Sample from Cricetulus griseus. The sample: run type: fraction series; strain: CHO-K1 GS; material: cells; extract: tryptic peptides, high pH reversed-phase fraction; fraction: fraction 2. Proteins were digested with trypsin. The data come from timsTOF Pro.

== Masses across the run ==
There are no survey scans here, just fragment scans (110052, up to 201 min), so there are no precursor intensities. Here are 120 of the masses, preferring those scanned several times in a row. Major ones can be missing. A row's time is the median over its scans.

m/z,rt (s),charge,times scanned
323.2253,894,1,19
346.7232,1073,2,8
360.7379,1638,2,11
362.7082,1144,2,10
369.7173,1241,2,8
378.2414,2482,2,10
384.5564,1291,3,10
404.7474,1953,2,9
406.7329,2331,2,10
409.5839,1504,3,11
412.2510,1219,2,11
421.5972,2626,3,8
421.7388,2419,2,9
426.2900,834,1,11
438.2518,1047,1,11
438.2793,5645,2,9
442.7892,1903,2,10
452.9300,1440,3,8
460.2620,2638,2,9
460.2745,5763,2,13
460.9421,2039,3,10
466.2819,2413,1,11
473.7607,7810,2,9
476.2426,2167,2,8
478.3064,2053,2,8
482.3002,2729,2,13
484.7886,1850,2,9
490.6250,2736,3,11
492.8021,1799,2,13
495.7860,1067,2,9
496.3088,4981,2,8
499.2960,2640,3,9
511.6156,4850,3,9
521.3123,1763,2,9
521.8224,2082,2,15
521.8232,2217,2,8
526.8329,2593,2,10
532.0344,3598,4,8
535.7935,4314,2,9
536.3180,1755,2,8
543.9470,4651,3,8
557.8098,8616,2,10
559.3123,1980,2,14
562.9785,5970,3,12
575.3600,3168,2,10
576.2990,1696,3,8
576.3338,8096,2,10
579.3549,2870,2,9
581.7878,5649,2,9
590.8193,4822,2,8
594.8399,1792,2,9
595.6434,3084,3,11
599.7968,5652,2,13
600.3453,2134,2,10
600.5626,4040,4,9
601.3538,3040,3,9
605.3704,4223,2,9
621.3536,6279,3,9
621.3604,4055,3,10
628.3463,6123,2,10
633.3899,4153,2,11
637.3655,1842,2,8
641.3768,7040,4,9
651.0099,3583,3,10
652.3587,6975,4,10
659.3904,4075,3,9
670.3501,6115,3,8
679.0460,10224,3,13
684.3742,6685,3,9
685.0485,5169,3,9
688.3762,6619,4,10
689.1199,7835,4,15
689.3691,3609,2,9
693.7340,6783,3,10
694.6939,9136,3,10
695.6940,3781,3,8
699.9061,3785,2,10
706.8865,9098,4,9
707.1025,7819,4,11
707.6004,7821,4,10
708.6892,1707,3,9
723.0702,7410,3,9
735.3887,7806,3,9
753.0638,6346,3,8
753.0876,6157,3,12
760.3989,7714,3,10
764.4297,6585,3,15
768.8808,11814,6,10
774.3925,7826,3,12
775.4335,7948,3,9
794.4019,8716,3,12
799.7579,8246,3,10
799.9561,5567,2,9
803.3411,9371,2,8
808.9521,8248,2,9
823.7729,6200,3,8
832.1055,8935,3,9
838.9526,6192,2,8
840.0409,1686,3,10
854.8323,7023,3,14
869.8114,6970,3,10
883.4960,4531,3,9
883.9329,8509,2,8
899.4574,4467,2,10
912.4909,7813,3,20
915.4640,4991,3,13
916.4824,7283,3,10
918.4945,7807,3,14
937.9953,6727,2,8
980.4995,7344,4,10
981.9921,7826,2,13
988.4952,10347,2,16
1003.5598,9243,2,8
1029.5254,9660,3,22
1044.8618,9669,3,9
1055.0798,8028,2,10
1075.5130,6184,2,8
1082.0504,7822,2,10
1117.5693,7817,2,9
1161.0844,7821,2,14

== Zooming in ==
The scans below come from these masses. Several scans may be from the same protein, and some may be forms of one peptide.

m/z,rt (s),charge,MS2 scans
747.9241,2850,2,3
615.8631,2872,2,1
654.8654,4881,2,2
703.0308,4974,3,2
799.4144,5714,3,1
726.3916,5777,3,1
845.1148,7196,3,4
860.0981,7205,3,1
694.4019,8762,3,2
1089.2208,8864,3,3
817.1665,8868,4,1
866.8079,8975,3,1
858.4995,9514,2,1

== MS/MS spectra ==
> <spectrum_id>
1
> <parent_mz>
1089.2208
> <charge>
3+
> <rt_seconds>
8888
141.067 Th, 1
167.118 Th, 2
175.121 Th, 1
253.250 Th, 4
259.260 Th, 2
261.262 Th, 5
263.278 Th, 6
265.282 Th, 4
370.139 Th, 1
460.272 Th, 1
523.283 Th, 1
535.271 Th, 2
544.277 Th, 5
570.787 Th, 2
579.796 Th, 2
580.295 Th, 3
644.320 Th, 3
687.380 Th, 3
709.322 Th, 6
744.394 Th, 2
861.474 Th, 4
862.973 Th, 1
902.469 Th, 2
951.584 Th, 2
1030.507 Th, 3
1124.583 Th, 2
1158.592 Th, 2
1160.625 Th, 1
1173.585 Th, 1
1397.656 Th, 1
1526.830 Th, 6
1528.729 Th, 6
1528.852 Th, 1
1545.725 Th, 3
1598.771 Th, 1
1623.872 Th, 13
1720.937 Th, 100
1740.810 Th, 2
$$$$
Labelled peaks:
| m/z | ion |
|---|---|
| 175.121 | y1 |
| 709.322 | y6 |
| 1526.830 | y14 |
| 1623.872 | y15 |
| 1720.937 | y16 |
| 687.380 | b6 |
| 744.394 | b7 |
| 902.469 | b9 |
| 1030.507 | b10 |
| 1158.592 | b12 |
| 1545.725 | b15 |
| 1173.585 | y22-H2O²⁺ |
Peptide candidates:
* (tmtpro)-GGGPGGGGTQGAEEEPPPPLQAVLVADSFNR (confidence 0.90)

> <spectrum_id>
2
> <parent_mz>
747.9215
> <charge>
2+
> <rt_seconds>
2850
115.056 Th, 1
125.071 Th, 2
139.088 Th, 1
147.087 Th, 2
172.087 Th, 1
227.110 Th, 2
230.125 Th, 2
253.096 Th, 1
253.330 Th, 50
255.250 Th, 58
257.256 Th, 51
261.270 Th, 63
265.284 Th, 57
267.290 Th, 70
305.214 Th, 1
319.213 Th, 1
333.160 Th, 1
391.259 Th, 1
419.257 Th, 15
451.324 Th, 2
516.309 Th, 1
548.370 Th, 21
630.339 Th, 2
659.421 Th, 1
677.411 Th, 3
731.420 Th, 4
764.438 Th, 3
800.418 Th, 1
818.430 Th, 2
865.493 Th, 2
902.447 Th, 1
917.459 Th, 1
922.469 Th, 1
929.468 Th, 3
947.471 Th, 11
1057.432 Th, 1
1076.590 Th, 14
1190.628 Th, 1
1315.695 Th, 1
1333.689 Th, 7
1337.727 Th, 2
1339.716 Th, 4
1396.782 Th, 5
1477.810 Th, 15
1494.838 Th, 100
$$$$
Labelled peaks:
| m/z | ion |
|---|---|
| 451.324 | y1 |
| 548.370 | y2 |
| 677.411 | y3 |
| 764.438 | y4 |
| 865.493 | y5 |
| 1076.590 | y7 |
| 419.257 | b1 |
| 516.309 | b2 |
| 818.430 | b5 |
| 947.471 | b6 |
| 800.418 | b5-H2O |
| 929.468 | b6-H2O |
| 391.259 | a1 |
| 1494.838 | p |
| 305.214 | tag ion |
Peptide candidates:
* (tmtpro)-NPNTSEPK(tmtpro) (confidence 0.90)

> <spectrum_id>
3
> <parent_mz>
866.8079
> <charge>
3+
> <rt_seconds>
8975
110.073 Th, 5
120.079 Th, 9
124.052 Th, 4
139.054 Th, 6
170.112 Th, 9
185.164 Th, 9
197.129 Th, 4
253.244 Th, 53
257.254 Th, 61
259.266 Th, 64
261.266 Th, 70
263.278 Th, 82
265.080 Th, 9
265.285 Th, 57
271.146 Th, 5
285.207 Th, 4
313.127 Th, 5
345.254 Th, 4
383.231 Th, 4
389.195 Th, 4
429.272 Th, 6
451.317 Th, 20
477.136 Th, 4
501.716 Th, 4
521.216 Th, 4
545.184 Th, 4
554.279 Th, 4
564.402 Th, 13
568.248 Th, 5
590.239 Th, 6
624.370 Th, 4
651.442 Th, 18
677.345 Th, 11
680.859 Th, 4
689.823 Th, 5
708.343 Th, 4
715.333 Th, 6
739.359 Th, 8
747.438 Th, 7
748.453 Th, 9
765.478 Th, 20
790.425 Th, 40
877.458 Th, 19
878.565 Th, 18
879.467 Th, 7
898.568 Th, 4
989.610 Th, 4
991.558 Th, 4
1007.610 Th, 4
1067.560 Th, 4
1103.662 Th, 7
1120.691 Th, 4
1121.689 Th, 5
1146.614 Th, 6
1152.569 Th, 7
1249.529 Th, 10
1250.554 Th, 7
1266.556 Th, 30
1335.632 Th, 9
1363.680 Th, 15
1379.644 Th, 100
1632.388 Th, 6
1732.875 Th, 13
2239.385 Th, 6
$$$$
Labelled peaks:
| m/z | ion |
|---|---|
| 451.317 | y1 |
| 564.402 | y2 |
| 651.442 | y3 |
| 765.478 | y4 |
| 878.565 | y5 |
| 1007.610 | y6 |
| 1120.691 | y7 |
| 677.345 | b3 |
| 790.425 | b4 |
| 877.458 | b5 |
| 1266.556 | b8 |
| 1379.644 | b9 |
| 748.453 | y4-NH3 |
| 989.610 | y6-H2O |
| 1103.662 | y7-NH3 |
| 1249.529 | b8-NH3 |
| 477.136 | internal SC(cam)DN |
| 1121.689 | y7 isotope |
Peptide candidates:
* (tmtpro)-EENISC(cam)DNLVLEINSLK(tmtpro) (confidence 0.99)

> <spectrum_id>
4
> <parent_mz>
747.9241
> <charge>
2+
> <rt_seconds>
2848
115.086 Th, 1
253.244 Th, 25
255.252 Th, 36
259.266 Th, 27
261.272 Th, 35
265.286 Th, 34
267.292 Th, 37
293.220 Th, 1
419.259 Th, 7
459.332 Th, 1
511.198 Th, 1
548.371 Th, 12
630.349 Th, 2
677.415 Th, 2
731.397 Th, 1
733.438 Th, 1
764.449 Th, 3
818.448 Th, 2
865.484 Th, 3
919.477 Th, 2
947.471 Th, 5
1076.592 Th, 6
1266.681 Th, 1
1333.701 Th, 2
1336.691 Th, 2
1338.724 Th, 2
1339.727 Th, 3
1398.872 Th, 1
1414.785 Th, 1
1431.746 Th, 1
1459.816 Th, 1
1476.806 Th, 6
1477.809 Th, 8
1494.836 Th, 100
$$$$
Same precursor as scan 2 and at about the same time. The peaks in common include that scan's b1, b5, b6, y2, y3, y4, y5 and y7.
Labelled peaks:
| m/z | ion |
|---|---|
| 548.371 | y2 |
| 677.415 | y3 |
| 764.449 | y4 |
| 865.484 | y5 |
| 1076.592 | y7 |
| 419.259 | b1 |
| 630.349 | b3 |
| 731.397 | b4 |
| 818.448 | b5 |
| 947.471 | b6 |
| 919.477 | a6 |
| 1494.836 | p |
Peptide candidates:
* (tmtpro)-NPNTSEPK(tmtpro) (confidence 0.90)

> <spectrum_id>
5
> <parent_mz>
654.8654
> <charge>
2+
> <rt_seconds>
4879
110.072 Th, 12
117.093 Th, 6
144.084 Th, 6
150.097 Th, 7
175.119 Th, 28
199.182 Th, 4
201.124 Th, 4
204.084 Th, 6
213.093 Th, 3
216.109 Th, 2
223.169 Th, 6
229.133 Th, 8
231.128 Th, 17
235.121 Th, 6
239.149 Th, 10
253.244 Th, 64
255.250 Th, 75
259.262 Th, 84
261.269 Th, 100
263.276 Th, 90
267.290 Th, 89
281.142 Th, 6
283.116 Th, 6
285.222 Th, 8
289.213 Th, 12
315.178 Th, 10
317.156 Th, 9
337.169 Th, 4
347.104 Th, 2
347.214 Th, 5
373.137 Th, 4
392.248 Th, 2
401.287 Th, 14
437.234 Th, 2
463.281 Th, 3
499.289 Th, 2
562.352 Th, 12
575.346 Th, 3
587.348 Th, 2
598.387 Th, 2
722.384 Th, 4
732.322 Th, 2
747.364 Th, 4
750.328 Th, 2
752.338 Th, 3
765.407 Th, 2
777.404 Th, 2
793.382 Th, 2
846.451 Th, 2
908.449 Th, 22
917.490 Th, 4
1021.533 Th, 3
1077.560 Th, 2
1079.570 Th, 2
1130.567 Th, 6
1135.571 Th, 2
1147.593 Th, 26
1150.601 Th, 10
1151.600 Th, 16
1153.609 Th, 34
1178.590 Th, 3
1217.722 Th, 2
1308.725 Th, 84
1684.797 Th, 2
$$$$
Labelled peaks:
| m/z | ion |
|---|---|
| 175.119 | y1 |
| 401.287 | y3 |
| 587.348 | y5 |
| 846.451 | y7 |
| 917.490 | y8 |
| 392.248 | b1 |
| 463.281 | b2 |
| 562.352 | b3 |
| 722.384 | b4 |
| 908.449 | b6 |
| 1021.533 | b7 |
| 499.289 | y4-NH3 |
| 1308.725 | p |
Peptide candidates:
* (tmtpro)-SAVC(cam)ADIIR (confidence 0.85)

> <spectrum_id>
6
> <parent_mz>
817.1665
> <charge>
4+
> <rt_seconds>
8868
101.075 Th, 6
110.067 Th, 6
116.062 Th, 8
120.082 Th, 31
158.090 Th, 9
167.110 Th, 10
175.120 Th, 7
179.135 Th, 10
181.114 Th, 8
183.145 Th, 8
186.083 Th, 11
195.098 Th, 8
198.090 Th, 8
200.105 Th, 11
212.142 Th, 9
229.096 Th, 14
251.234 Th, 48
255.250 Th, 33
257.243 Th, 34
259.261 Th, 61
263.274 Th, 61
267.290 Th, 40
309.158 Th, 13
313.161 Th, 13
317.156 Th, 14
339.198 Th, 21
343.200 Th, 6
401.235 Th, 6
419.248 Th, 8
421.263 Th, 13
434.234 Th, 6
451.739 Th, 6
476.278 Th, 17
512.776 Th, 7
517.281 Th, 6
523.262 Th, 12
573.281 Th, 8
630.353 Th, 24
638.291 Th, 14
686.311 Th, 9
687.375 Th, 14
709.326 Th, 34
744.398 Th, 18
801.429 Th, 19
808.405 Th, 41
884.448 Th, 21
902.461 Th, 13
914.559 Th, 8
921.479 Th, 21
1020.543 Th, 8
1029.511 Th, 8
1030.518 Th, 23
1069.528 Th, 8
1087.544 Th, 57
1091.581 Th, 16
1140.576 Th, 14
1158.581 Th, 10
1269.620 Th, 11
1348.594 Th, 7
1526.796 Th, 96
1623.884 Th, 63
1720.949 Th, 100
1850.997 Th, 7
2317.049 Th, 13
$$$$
Same neutral mass as scan 1, in a different charge state and at about the same time. The peaks in common include that scan's b7, b9, b10, b12, y1, y6, y15 and y16.
Labelled peaks:
| m/z | ion |
|---|---|
| 175.120 | y1 |
| 523.262 | y4 |
| 638.291 | y5 |
| 709.326 | y6 |
| 808.405 | y7 |
| 921.479 | y8 |
| 1020.543 | y9 |
| 1091.581 | y10 |
| 1623.884 | y15 |
| 1720.949 | y16 |
| 476.278 | b3 |
| 630.353 | b5 |
| 687.375 | b6 |
| 744.398 | b7 |
| 801.429 | b8 |
| 902.461 | b9 |
| 1030.518 | b10 |
| 1087.544 | b11 |
| 1158.581 | b12 |
| 158.090 | y1-NH3 |
| 884.448 | b9-H2O |
| 1069.528 | b11-H2O |
| 1140.576 | b12-H2O |
| 1269.620 | b13-H2O |
| 200.105 | internal QA |
| 120.082 | immonium F |
Peptide candidates:
* (tmtpro)-GGGPGGGGTQGAEEEPPPPLQAVLVADSFNR (confidence 0.99)

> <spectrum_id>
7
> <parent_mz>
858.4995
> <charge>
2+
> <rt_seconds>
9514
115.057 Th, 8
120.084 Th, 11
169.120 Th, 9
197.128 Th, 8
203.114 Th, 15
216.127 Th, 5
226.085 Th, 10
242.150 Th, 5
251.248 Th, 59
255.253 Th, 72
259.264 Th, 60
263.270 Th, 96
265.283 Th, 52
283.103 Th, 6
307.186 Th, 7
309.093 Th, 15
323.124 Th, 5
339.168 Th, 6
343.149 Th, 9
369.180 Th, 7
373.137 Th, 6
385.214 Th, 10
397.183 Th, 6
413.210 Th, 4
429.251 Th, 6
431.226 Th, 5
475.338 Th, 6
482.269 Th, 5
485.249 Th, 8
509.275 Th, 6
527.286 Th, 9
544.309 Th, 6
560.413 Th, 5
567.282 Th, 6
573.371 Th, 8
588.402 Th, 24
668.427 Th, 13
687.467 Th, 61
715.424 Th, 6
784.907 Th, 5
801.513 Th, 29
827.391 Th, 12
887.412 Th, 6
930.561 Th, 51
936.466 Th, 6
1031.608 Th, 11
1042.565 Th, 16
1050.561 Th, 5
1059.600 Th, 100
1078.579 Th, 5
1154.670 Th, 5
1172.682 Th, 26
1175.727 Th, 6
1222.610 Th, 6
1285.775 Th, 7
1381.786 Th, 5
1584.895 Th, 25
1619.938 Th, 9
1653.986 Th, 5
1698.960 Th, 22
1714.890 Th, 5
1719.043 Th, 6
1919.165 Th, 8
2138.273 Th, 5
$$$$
Labelled peaks:
| m/z | ion |
|---|---|
| 431.226 | y4 |
| 544.309 | y5 |
| 588.402 | b3 |
| 687.467 | b4 |
| 801.513 | b5 |
| 930.561 | b6 |
| 1059.600 | b7 |
| 1172.682 | b8 |
| 1285.775 | b9 |
| 1584.895 | b12 |
| 242.150 | y2-H2O |
| 527.286 | y5-NH3 |
| 1042.565 | b7-NH3 |
| 1154.670 | b8-H2O |
| 560.413 | a3 |
| 1031.608 | a7 |
| 373.137 | internal NEE |
Peptide candidates:
* (tmtpro)-GLLVNEEILGNQI (confidence 0.99)

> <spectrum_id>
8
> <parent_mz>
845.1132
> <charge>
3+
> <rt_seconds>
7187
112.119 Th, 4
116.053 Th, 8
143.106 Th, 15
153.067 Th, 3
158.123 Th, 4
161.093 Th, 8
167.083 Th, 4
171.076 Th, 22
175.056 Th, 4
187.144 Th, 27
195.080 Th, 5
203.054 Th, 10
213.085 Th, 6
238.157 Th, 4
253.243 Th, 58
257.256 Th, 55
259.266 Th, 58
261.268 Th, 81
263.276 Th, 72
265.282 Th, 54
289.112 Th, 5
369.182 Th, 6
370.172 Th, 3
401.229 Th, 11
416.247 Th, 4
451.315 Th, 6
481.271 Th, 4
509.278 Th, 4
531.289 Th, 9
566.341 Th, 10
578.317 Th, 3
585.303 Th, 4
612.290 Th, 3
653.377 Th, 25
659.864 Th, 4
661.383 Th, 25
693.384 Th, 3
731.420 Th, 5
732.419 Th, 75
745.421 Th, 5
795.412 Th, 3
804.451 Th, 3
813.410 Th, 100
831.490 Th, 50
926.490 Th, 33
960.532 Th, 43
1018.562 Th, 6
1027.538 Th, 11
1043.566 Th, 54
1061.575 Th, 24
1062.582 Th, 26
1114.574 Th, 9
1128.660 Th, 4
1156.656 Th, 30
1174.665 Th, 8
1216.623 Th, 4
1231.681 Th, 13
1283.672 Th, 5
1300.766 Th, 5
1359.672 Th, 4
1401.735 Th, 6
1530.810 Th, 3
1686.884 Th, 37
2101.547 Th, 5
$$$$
Labelled peaks:
| m/z | ion |
|---|---|
| 451.315 | y1 |
| 566.341 | y2 |
| 653.377 | y3 |
| 813.410 | y4 |
| 926.490 | y5 |
| 1027.538 | y6 |
| 1114.574 | y7 |
| 1359.672 | y10 |
| 661.383 | b3 |
| 732.419 | b4 |
| 831.490 | b5 |
| 960.532 | b6 |
| 1061.575 | b7 |
| 1174.665 | b8 |
| 1231.681 | b9 |
| 1043.566 | b7-H2O |
| 1156.656 | b8-H2O |
| 1401.735 | b11-H2O |
| 1062.582 | b7 isotope |
Peptide candidates:
* (tmtpro)-NLEAVETLGSTSTIC(cam)SDK(tmtpro) (confidence 0.99)

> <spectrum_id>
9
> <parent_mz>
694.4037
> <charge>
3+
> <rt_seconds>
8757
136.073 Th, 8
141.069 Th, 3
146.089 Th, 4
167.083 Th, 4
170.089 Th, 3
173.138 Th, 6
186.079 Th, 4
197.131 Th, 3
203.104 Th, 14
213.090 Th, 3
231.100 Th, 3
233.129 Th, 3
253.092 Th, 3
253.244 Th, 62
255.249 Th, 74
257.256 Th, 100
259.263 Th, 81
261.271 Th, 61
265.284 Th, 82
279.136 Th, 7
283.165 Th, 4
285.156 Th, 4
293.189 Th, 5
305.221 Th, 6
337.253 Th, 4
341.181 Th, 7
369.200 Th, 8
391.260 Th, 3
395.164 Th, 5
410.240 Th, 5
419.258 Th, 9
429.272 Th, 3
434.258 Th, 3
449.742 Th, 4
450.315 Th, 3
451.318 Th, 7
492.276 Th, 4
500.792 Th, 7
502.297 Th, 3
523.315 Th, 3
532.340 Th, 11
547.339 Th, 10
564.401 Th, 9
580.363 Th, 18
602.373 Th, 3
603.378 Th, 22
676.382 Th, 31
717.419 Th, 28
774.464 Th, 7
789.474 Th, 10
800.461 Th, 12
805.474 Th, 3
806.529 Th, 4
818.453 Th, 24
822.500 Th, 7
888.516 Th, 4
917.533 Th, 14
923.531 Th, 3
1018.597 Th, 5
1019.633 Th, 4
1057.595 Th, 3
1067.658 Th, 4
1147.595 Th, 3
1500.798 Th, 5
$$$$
Labelled peaks:
| m/z | ion |
|---|---|
| 451.318 | y1 |
| 564.401 | y2 |
| 822.500 | y4 |
| 923.531 | y5 |
| 434.258 | b1 |
| 547.339 | b2 |
| 676.382 | b3 |
| 789.474 | b4 |
| 917.533 | b5 |
| 805.474 | y4-NH3 |
| 1018.597 | y6-H2O |
| 1500.798 | b10-NH3 |
Peptide candidates:
* (tmtpro)-EIEIQQLTEELK(tmtpro) (confidence 0.90)

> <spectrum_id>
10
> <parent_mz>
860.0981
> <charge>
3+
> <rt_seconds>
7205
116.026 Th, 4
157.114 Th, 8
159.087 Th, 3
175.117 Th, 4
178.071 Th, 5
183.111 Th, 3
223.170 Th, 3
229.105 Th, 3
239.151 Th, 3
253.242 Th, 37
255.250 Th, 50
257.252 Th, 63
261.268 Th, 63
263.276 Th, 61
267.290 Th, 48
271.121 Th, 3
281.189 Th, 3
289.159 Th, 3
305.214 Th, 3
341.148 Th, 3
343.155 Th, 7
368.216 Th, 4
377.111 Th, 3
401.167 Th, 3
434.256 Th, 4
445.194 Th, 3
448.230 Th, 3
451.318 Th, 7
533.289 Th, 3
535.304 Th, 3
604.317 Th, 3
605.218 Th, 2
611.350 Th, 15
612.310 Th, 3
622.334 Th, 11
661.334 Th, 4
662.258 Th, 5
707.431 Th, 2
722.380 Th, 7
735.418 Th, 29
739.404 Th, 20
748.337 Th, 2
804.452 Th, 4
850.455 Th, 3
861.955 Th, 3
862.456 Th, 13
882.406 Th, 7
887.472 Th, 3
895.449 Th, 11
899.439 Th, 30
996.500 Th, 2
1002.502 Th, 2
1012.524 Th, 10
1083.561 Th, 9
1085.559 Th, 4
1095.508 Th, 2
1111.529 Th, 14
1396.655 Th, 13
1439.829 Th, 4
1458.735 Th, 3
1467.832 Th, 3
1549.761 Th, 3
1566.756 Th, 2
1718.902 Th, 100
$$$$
Labelled peaks:
| m/z | ion |
|---|---|
| 451.318 | y1 |
| 611.350 | y2 |
| 739.404 | y3 |
| 899.439 | y4 |
| 1012.524 | y5 |
| 1083.561 | y6 |
| 434.256 | b1 |
| 535.304 | b2 |
| 622.334 | b3 |
| 735.418 | b4 |
| 895.449 | b5 |
| 996.500 | b6 |
| 1111.529 | b7 |
| 1396.655 | b10 |
| 1566.756 | b12 |
| 722.380 | y3-NH3 |
| 882.406 | y4-NH3 |
| 604.317 | b3-H2O |
| 377.111 | internal C(cam)TD |
| 401.167 | internal DLDG |
| 445.194 | internal TDLD |
| 305.214 | tag ion |
Peptide candidates:
* (tmtpro)-ETSIC(cam)TDLDGVALC(cam)QC(cam)K(tmtpro) (confidence 0.99)

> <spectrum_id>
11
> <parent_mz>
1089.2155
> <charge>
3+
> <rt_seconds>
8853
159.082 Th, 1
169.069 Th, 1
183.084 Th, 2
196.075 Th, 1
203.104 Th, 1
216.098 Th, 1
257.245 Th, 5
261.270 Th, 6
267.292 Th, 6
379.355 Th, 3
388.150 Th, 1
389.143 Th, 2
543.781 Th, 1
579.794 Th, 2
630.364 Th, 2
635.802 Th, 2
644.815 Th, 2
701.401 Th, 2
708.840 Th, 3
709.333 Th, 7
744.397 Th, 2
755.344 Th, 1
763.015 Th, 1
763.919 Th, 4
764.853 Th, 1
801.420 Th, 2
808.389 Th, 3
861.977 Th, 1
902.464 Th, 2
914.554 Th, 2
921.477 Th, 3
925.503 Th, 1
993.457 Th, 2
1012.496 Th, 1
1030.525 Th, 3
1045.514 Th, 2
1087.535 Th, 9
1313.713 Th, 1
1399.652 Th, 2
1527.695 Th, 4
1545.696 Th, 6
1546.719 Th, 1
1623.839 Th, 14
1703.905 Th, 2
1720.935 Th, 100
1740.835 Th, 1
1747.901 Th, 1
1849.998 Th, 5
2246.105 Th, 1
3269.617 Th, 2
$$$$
The same neutral mass as scan 6, at another charge and at about the same time. The peaks in common include scan 6's b8, b9, b10, b11, y6, y7, y8 and y16.
Labelled peaks:
| m/z | ion |
|---|---|
| 709.333 | y6 |
| 808.389 | y7 |
| 921.477 | y8 |
| 763.919 | y14²⁺ |
| 1720.935 | y16 |
| 1849.998 | y17 |
| 925.503 | y17²⁺ |
| 630.364 | b5 |
| 744.397 | b7 |
| 801.420 | b8 |
| 902.464 | b9 |
| 1030.525 | b10 |
| 1087.535 | b11 |
| 1545.696 | b15 |
| 2246.105 | b22 |
| 1703.905 | y16-NH3 |
| 1045.514 | y19-H2O²⁺ |
| 1012.496 | b10-H2O |
| 1399.652 | b14-NH3 |
| 1527.695 | b15-H2O |
| 216.098 | internal GGT |
Peptide candidates:
* (tmtpro)-GGGPGGGGTQGAEEEPPPPLQAVLVADSFNR (confidence 0.90)

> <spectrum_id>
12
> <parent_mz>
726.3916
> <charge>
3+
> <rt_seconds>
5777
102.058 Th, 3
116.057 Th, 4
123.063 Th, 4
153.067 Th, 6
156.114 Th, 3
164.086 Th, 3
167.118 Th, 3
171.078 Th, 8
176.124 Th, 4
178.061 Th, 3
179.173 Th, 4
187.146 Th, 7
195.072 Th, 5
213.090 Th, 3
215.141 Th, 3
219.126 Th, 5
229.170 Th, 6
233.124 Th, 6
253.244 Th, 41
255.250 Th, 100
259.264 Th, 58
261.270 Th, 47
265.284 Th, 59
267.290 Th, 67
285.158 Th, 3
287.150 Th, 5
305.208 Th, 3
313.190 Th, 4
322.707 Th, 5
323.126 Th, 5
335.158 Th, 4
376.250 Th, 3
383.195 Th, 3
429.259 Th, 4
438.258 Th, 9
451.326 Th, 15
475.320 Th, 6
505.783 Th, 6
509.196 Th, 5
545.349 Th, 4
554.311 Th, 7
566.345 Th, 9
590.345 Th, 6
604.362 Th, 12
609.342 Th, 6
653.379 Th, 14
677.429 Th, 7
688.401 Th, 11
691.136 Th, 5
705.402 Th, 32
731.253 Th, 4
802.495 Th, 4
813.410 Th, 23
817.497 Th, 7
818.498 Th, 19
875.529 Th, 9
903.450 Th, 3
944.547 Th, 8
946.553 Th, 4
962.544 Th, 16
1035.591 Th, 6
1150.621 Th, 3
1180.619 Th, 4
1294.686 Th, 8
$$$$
Relative to scan 8, this peptide measures about 356.16 Da lighter. Recurring here: that scan's y1, y2, y3 and y4. Shifted by that mass: that scan's b4 to 376.250 (b1 here), b5 to 475.320 (b2 here), b6 to 604.362 (b3 here), b7 to 705.402 (b4 here), b8 to 818.498 (b5 here).
Labelled peaks:
| m/z | ion |
|---|---|
| 451.326 | y1 |
| 566.345 | y2 |
| 653.379 | y3 |
| 813.410 | y4 |
| 376.250 | b1 |
| 475.320 | b2 |
| 604.362 | b3 |
| 705.402 | b4 |
| 818.498 | b5 |
| 875.529 | b6 |
| 962.544 | b7 |
| 1150.621 | b9 |
| 944.547 | b7-H2O |
Peptide candidates:
* (tmtpro)-AVETLGSTSTIC(cam)SDK(tmtpro) (confidence 0.99)

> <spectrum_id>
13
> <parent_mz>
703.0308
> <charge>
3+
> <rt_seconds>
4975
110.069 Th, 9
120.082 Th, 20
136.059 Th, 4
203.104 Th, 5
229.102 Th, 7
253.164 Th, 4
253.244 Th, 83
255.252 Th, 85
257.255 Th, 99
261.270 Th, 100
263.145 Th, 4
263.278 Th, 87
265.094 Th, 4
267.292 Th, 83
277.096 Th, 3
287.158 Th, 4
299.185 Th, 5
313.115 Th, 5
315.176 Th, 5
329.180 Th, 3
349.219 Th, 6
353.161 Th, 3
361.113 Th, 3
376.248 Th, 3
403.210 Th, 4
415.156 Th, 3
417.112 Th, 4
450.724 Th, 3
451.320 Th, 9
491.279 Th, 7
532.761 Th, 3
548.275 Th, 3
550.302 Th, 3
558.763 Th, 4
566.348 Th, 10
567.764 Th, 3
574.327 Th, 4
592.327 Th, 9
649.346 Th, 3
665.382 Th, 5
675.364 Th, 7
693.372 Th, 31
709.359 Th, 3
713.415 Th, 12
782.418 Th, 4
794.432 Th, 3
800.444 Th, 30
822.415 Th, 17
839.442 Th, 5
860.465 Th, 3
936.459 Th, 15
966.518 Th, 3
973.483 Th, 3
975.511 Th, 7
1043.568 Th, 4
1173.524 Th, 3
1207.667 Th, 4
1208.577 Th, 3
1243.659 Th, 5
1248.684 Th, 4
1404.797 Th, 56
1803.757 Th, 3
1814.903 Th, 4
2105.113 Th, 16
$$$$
Labelled peaks:
| m/z | ion |
|---|---|
| 451.320 | y1 |
| 566.348 | y2 |
| 713.415 | y3 |
| 800.444 | y4 |
| 1043.568 | y7 |
| 376.248 | b1 |
| 491.279 | b2 |
| 592.327 | b3 |
| 693.372 | b4 |
| 822.415 | b5 |
| 936.459 | b6 |
| 1208.577 | b9 |
| 675.364 | b4-H2O |
| 665.382 | a4 |
| 120.082 | immonium F |
Peptide candidates:
* (tmtpro)-ADTTENQSGVSFDK(tmtpro) (confidence 0.99)

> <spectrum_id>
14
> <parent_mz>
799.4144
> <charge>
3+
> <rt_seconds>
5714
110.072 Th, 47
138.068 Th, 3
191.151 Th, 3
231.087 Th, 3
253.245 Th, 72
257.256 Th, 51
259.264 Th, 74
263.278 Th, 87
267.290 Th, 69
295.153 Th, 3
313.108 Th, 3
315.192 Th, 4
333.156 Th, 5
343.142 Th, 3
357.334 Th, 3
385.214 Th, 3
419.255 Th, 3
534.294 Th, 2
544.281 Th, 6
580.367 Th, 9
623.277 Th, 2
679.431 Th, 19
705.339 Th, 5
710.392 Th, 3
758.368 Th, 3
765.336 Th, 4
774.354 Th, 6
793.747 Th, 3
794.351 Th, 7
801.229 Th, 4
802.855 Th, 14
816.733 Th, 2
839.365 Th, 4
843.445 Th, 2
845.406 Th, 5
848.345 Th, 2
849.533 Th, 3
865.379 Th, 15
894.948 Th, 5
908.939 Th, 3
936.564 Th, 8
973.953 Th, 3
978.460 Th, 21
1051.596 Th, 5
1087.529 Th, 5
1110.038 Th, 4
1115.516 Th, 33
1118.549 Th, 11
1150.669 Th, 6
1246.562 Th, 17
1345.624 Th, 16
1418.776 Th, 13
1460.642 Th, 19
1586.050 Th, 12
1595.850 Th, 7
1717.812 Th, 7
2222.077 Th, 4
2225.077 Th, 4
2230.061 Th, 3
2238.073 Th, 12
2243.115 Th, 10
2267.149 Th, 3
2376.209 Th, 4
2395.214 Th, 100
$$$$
Labelled peaks:
| m/z | ion |
|---|---|
| 580.367 | y2 |
| 679.431 | y3 |
| 849.533 | y5 |
| 936.564 | y6 |
| 1051.596 | y7 |
| 1150.669 | y8 |
| 1418.776 | y10 |
| 419.255 | b1 |
| 534.294 | b2 |
| 705.339 | b4 |
| 865.379 | b5 |
| 978.460 | b6 |
| 1115.516 | b7 |
| 1246.562 | b8 |
| 1345.624 | b9 |
| 1460.642 | b10 |
| 774.354 | b11²⁺ |
| 802.855 | b12²⁺ |
| 1717.812 | b13 |
| 908.939 | b14²⁺ |
| 894.948 | y13-NH3²⁺ |
| 848.345 | b5-NH3 |
| 765.336 | b11-H2O²⁺ |
| 794.351 | b12-NH3²⁺ |
| 1087.529 | a7 |
| 793.747 | p-NH3³⁺ |
| 110.072 | immonium H |
Peptide candidates:
* (tmtpro)-NDGNC(cam)IHMVDSGIVEK(tmtpro) (confidence 0.99)

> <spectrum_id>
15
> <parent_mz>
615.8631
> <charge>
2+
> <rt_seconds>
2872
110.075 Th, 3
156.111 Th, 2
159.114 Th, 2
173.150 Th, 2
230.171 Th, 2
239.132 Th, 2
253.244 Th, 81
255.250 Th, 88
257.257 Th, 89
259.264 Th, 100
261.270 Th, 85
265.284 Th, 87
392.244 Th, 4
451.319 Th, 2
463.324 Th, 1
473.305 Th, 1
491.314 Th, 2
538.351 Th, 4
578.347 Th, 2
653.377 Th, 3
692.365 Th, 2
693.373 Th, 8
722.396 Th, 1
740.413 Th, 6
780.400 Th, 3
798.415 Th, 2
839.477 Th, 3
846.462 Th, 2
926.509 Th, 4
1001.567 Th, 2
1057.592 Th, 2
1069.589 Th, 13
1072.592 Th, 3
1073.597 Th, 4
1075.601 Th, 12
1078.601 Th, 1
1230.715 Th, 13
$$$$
Labelled peaks:
| m/z | ion |
|---|---|
| 538.351 | y4 |
| 653.377 | y5 |
| 740.413 | y6 |
| 839.477 | y7 |
| 392.244 | b1 |
| 491.314 | b2 |
| 578.347 | b3 |
| 693.373 | b4 |
| 722.396 | y6-H2O |
| 473.305 | b2-H2O |
| 463.324 | a2 |
| 1230.715 | p |
Peptide candidates:
* (tmtpro)-SVSDHIIR (confidence 0.70)

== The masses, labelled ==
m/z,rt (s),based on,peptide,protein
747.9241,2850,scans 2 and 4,(tmtpro)-NPNTSEPK(tmtpro),Sodium/potassium-transporting ATPase subunit alpha (A0A061IKK9)
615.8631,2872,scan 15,(tmtpro)-SVSDHIIR (uncertain),"Smc5, if the peptide is right"
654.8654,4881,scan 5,(tmtpro)-SAVC(cam)ADIIR,Translation initiation factor eIF2B subunit epsilon (A0A8C2LPW1)
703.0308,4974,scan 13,(tmtpro)-ADTTENQSGVSFDK(tmtpro),Sodium/potassium-transporting ATPase subunit alpha (A0A061IKK9)
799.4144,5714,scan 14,(tmtpro)-NDGNC(cam)IHMVDSGIVEK(tmtpro),Rap1gds1
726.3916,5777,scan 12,(tmtpro)-AVETLGSTSTIC(cam)SDK(tmtpro),Sodium/potassium-transporting ATPase subunit alpha (A0A061IKK9)
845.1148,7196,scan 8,(tmtpro)-NLEAVETLGSTSTIC(cam)SDK(tmtpro),Sodium/potassium-transporting ATPase subunit alpha (A0A061IKK9)
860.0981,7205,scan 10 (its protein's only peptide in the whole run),(tmtpro)-ETSIC(cam)TDLDGVALC(cam)QC(cam)K(tmtpro),Heg1 (rests on one peptide)
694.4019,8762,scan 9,(tmtpro)-EIEIQQLTEELK(tmtpro),Smc5
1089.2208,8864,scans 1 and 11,(tmtpro)-GGGPGGGGTQGAEEEPPPPLQAVLVADSFNR,Translation initiation factor eIF2B subunit epsilon (A0A8C2LPW1)
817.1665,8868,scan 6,(tmtpro)-GGGPGGGGTQGAEEEPPPPLQAVLVADSFNR,Translation initiation factor eIF2B subunit epsilon (A0A8C2LPW1)
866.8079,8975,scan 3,(tmtpro)-EENISC(cam)DNLVLEINSLK(tmtpro),Translation initiation factor eIF2B subunit epsilon (A0A8C2LPW1)
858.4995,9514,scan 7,(tmtpro)-GLLVNEEILGNQI,Translation initiation factor eIF2B subunit epsilon (A0A8C2LPW1)

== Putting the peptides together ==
- Scans 1, 3, 5, 6, 7 and 11: 4 peptides of Translation initiation factor eIF2B subunit epsilon (A0A8C2LPW1). These scans cover residues 20-50, 271-283, 303-311 and 562-578 of its 717 residues.
- Scans 2, 4, 8, 12 and 13: 4 peptides of Sodium/potassium-transporting ATPase subunit alpha (H671_1g1941, A0A061IKK9). These scans cover residues 380-397, 420-433 and 515-522 of its 1059 residues.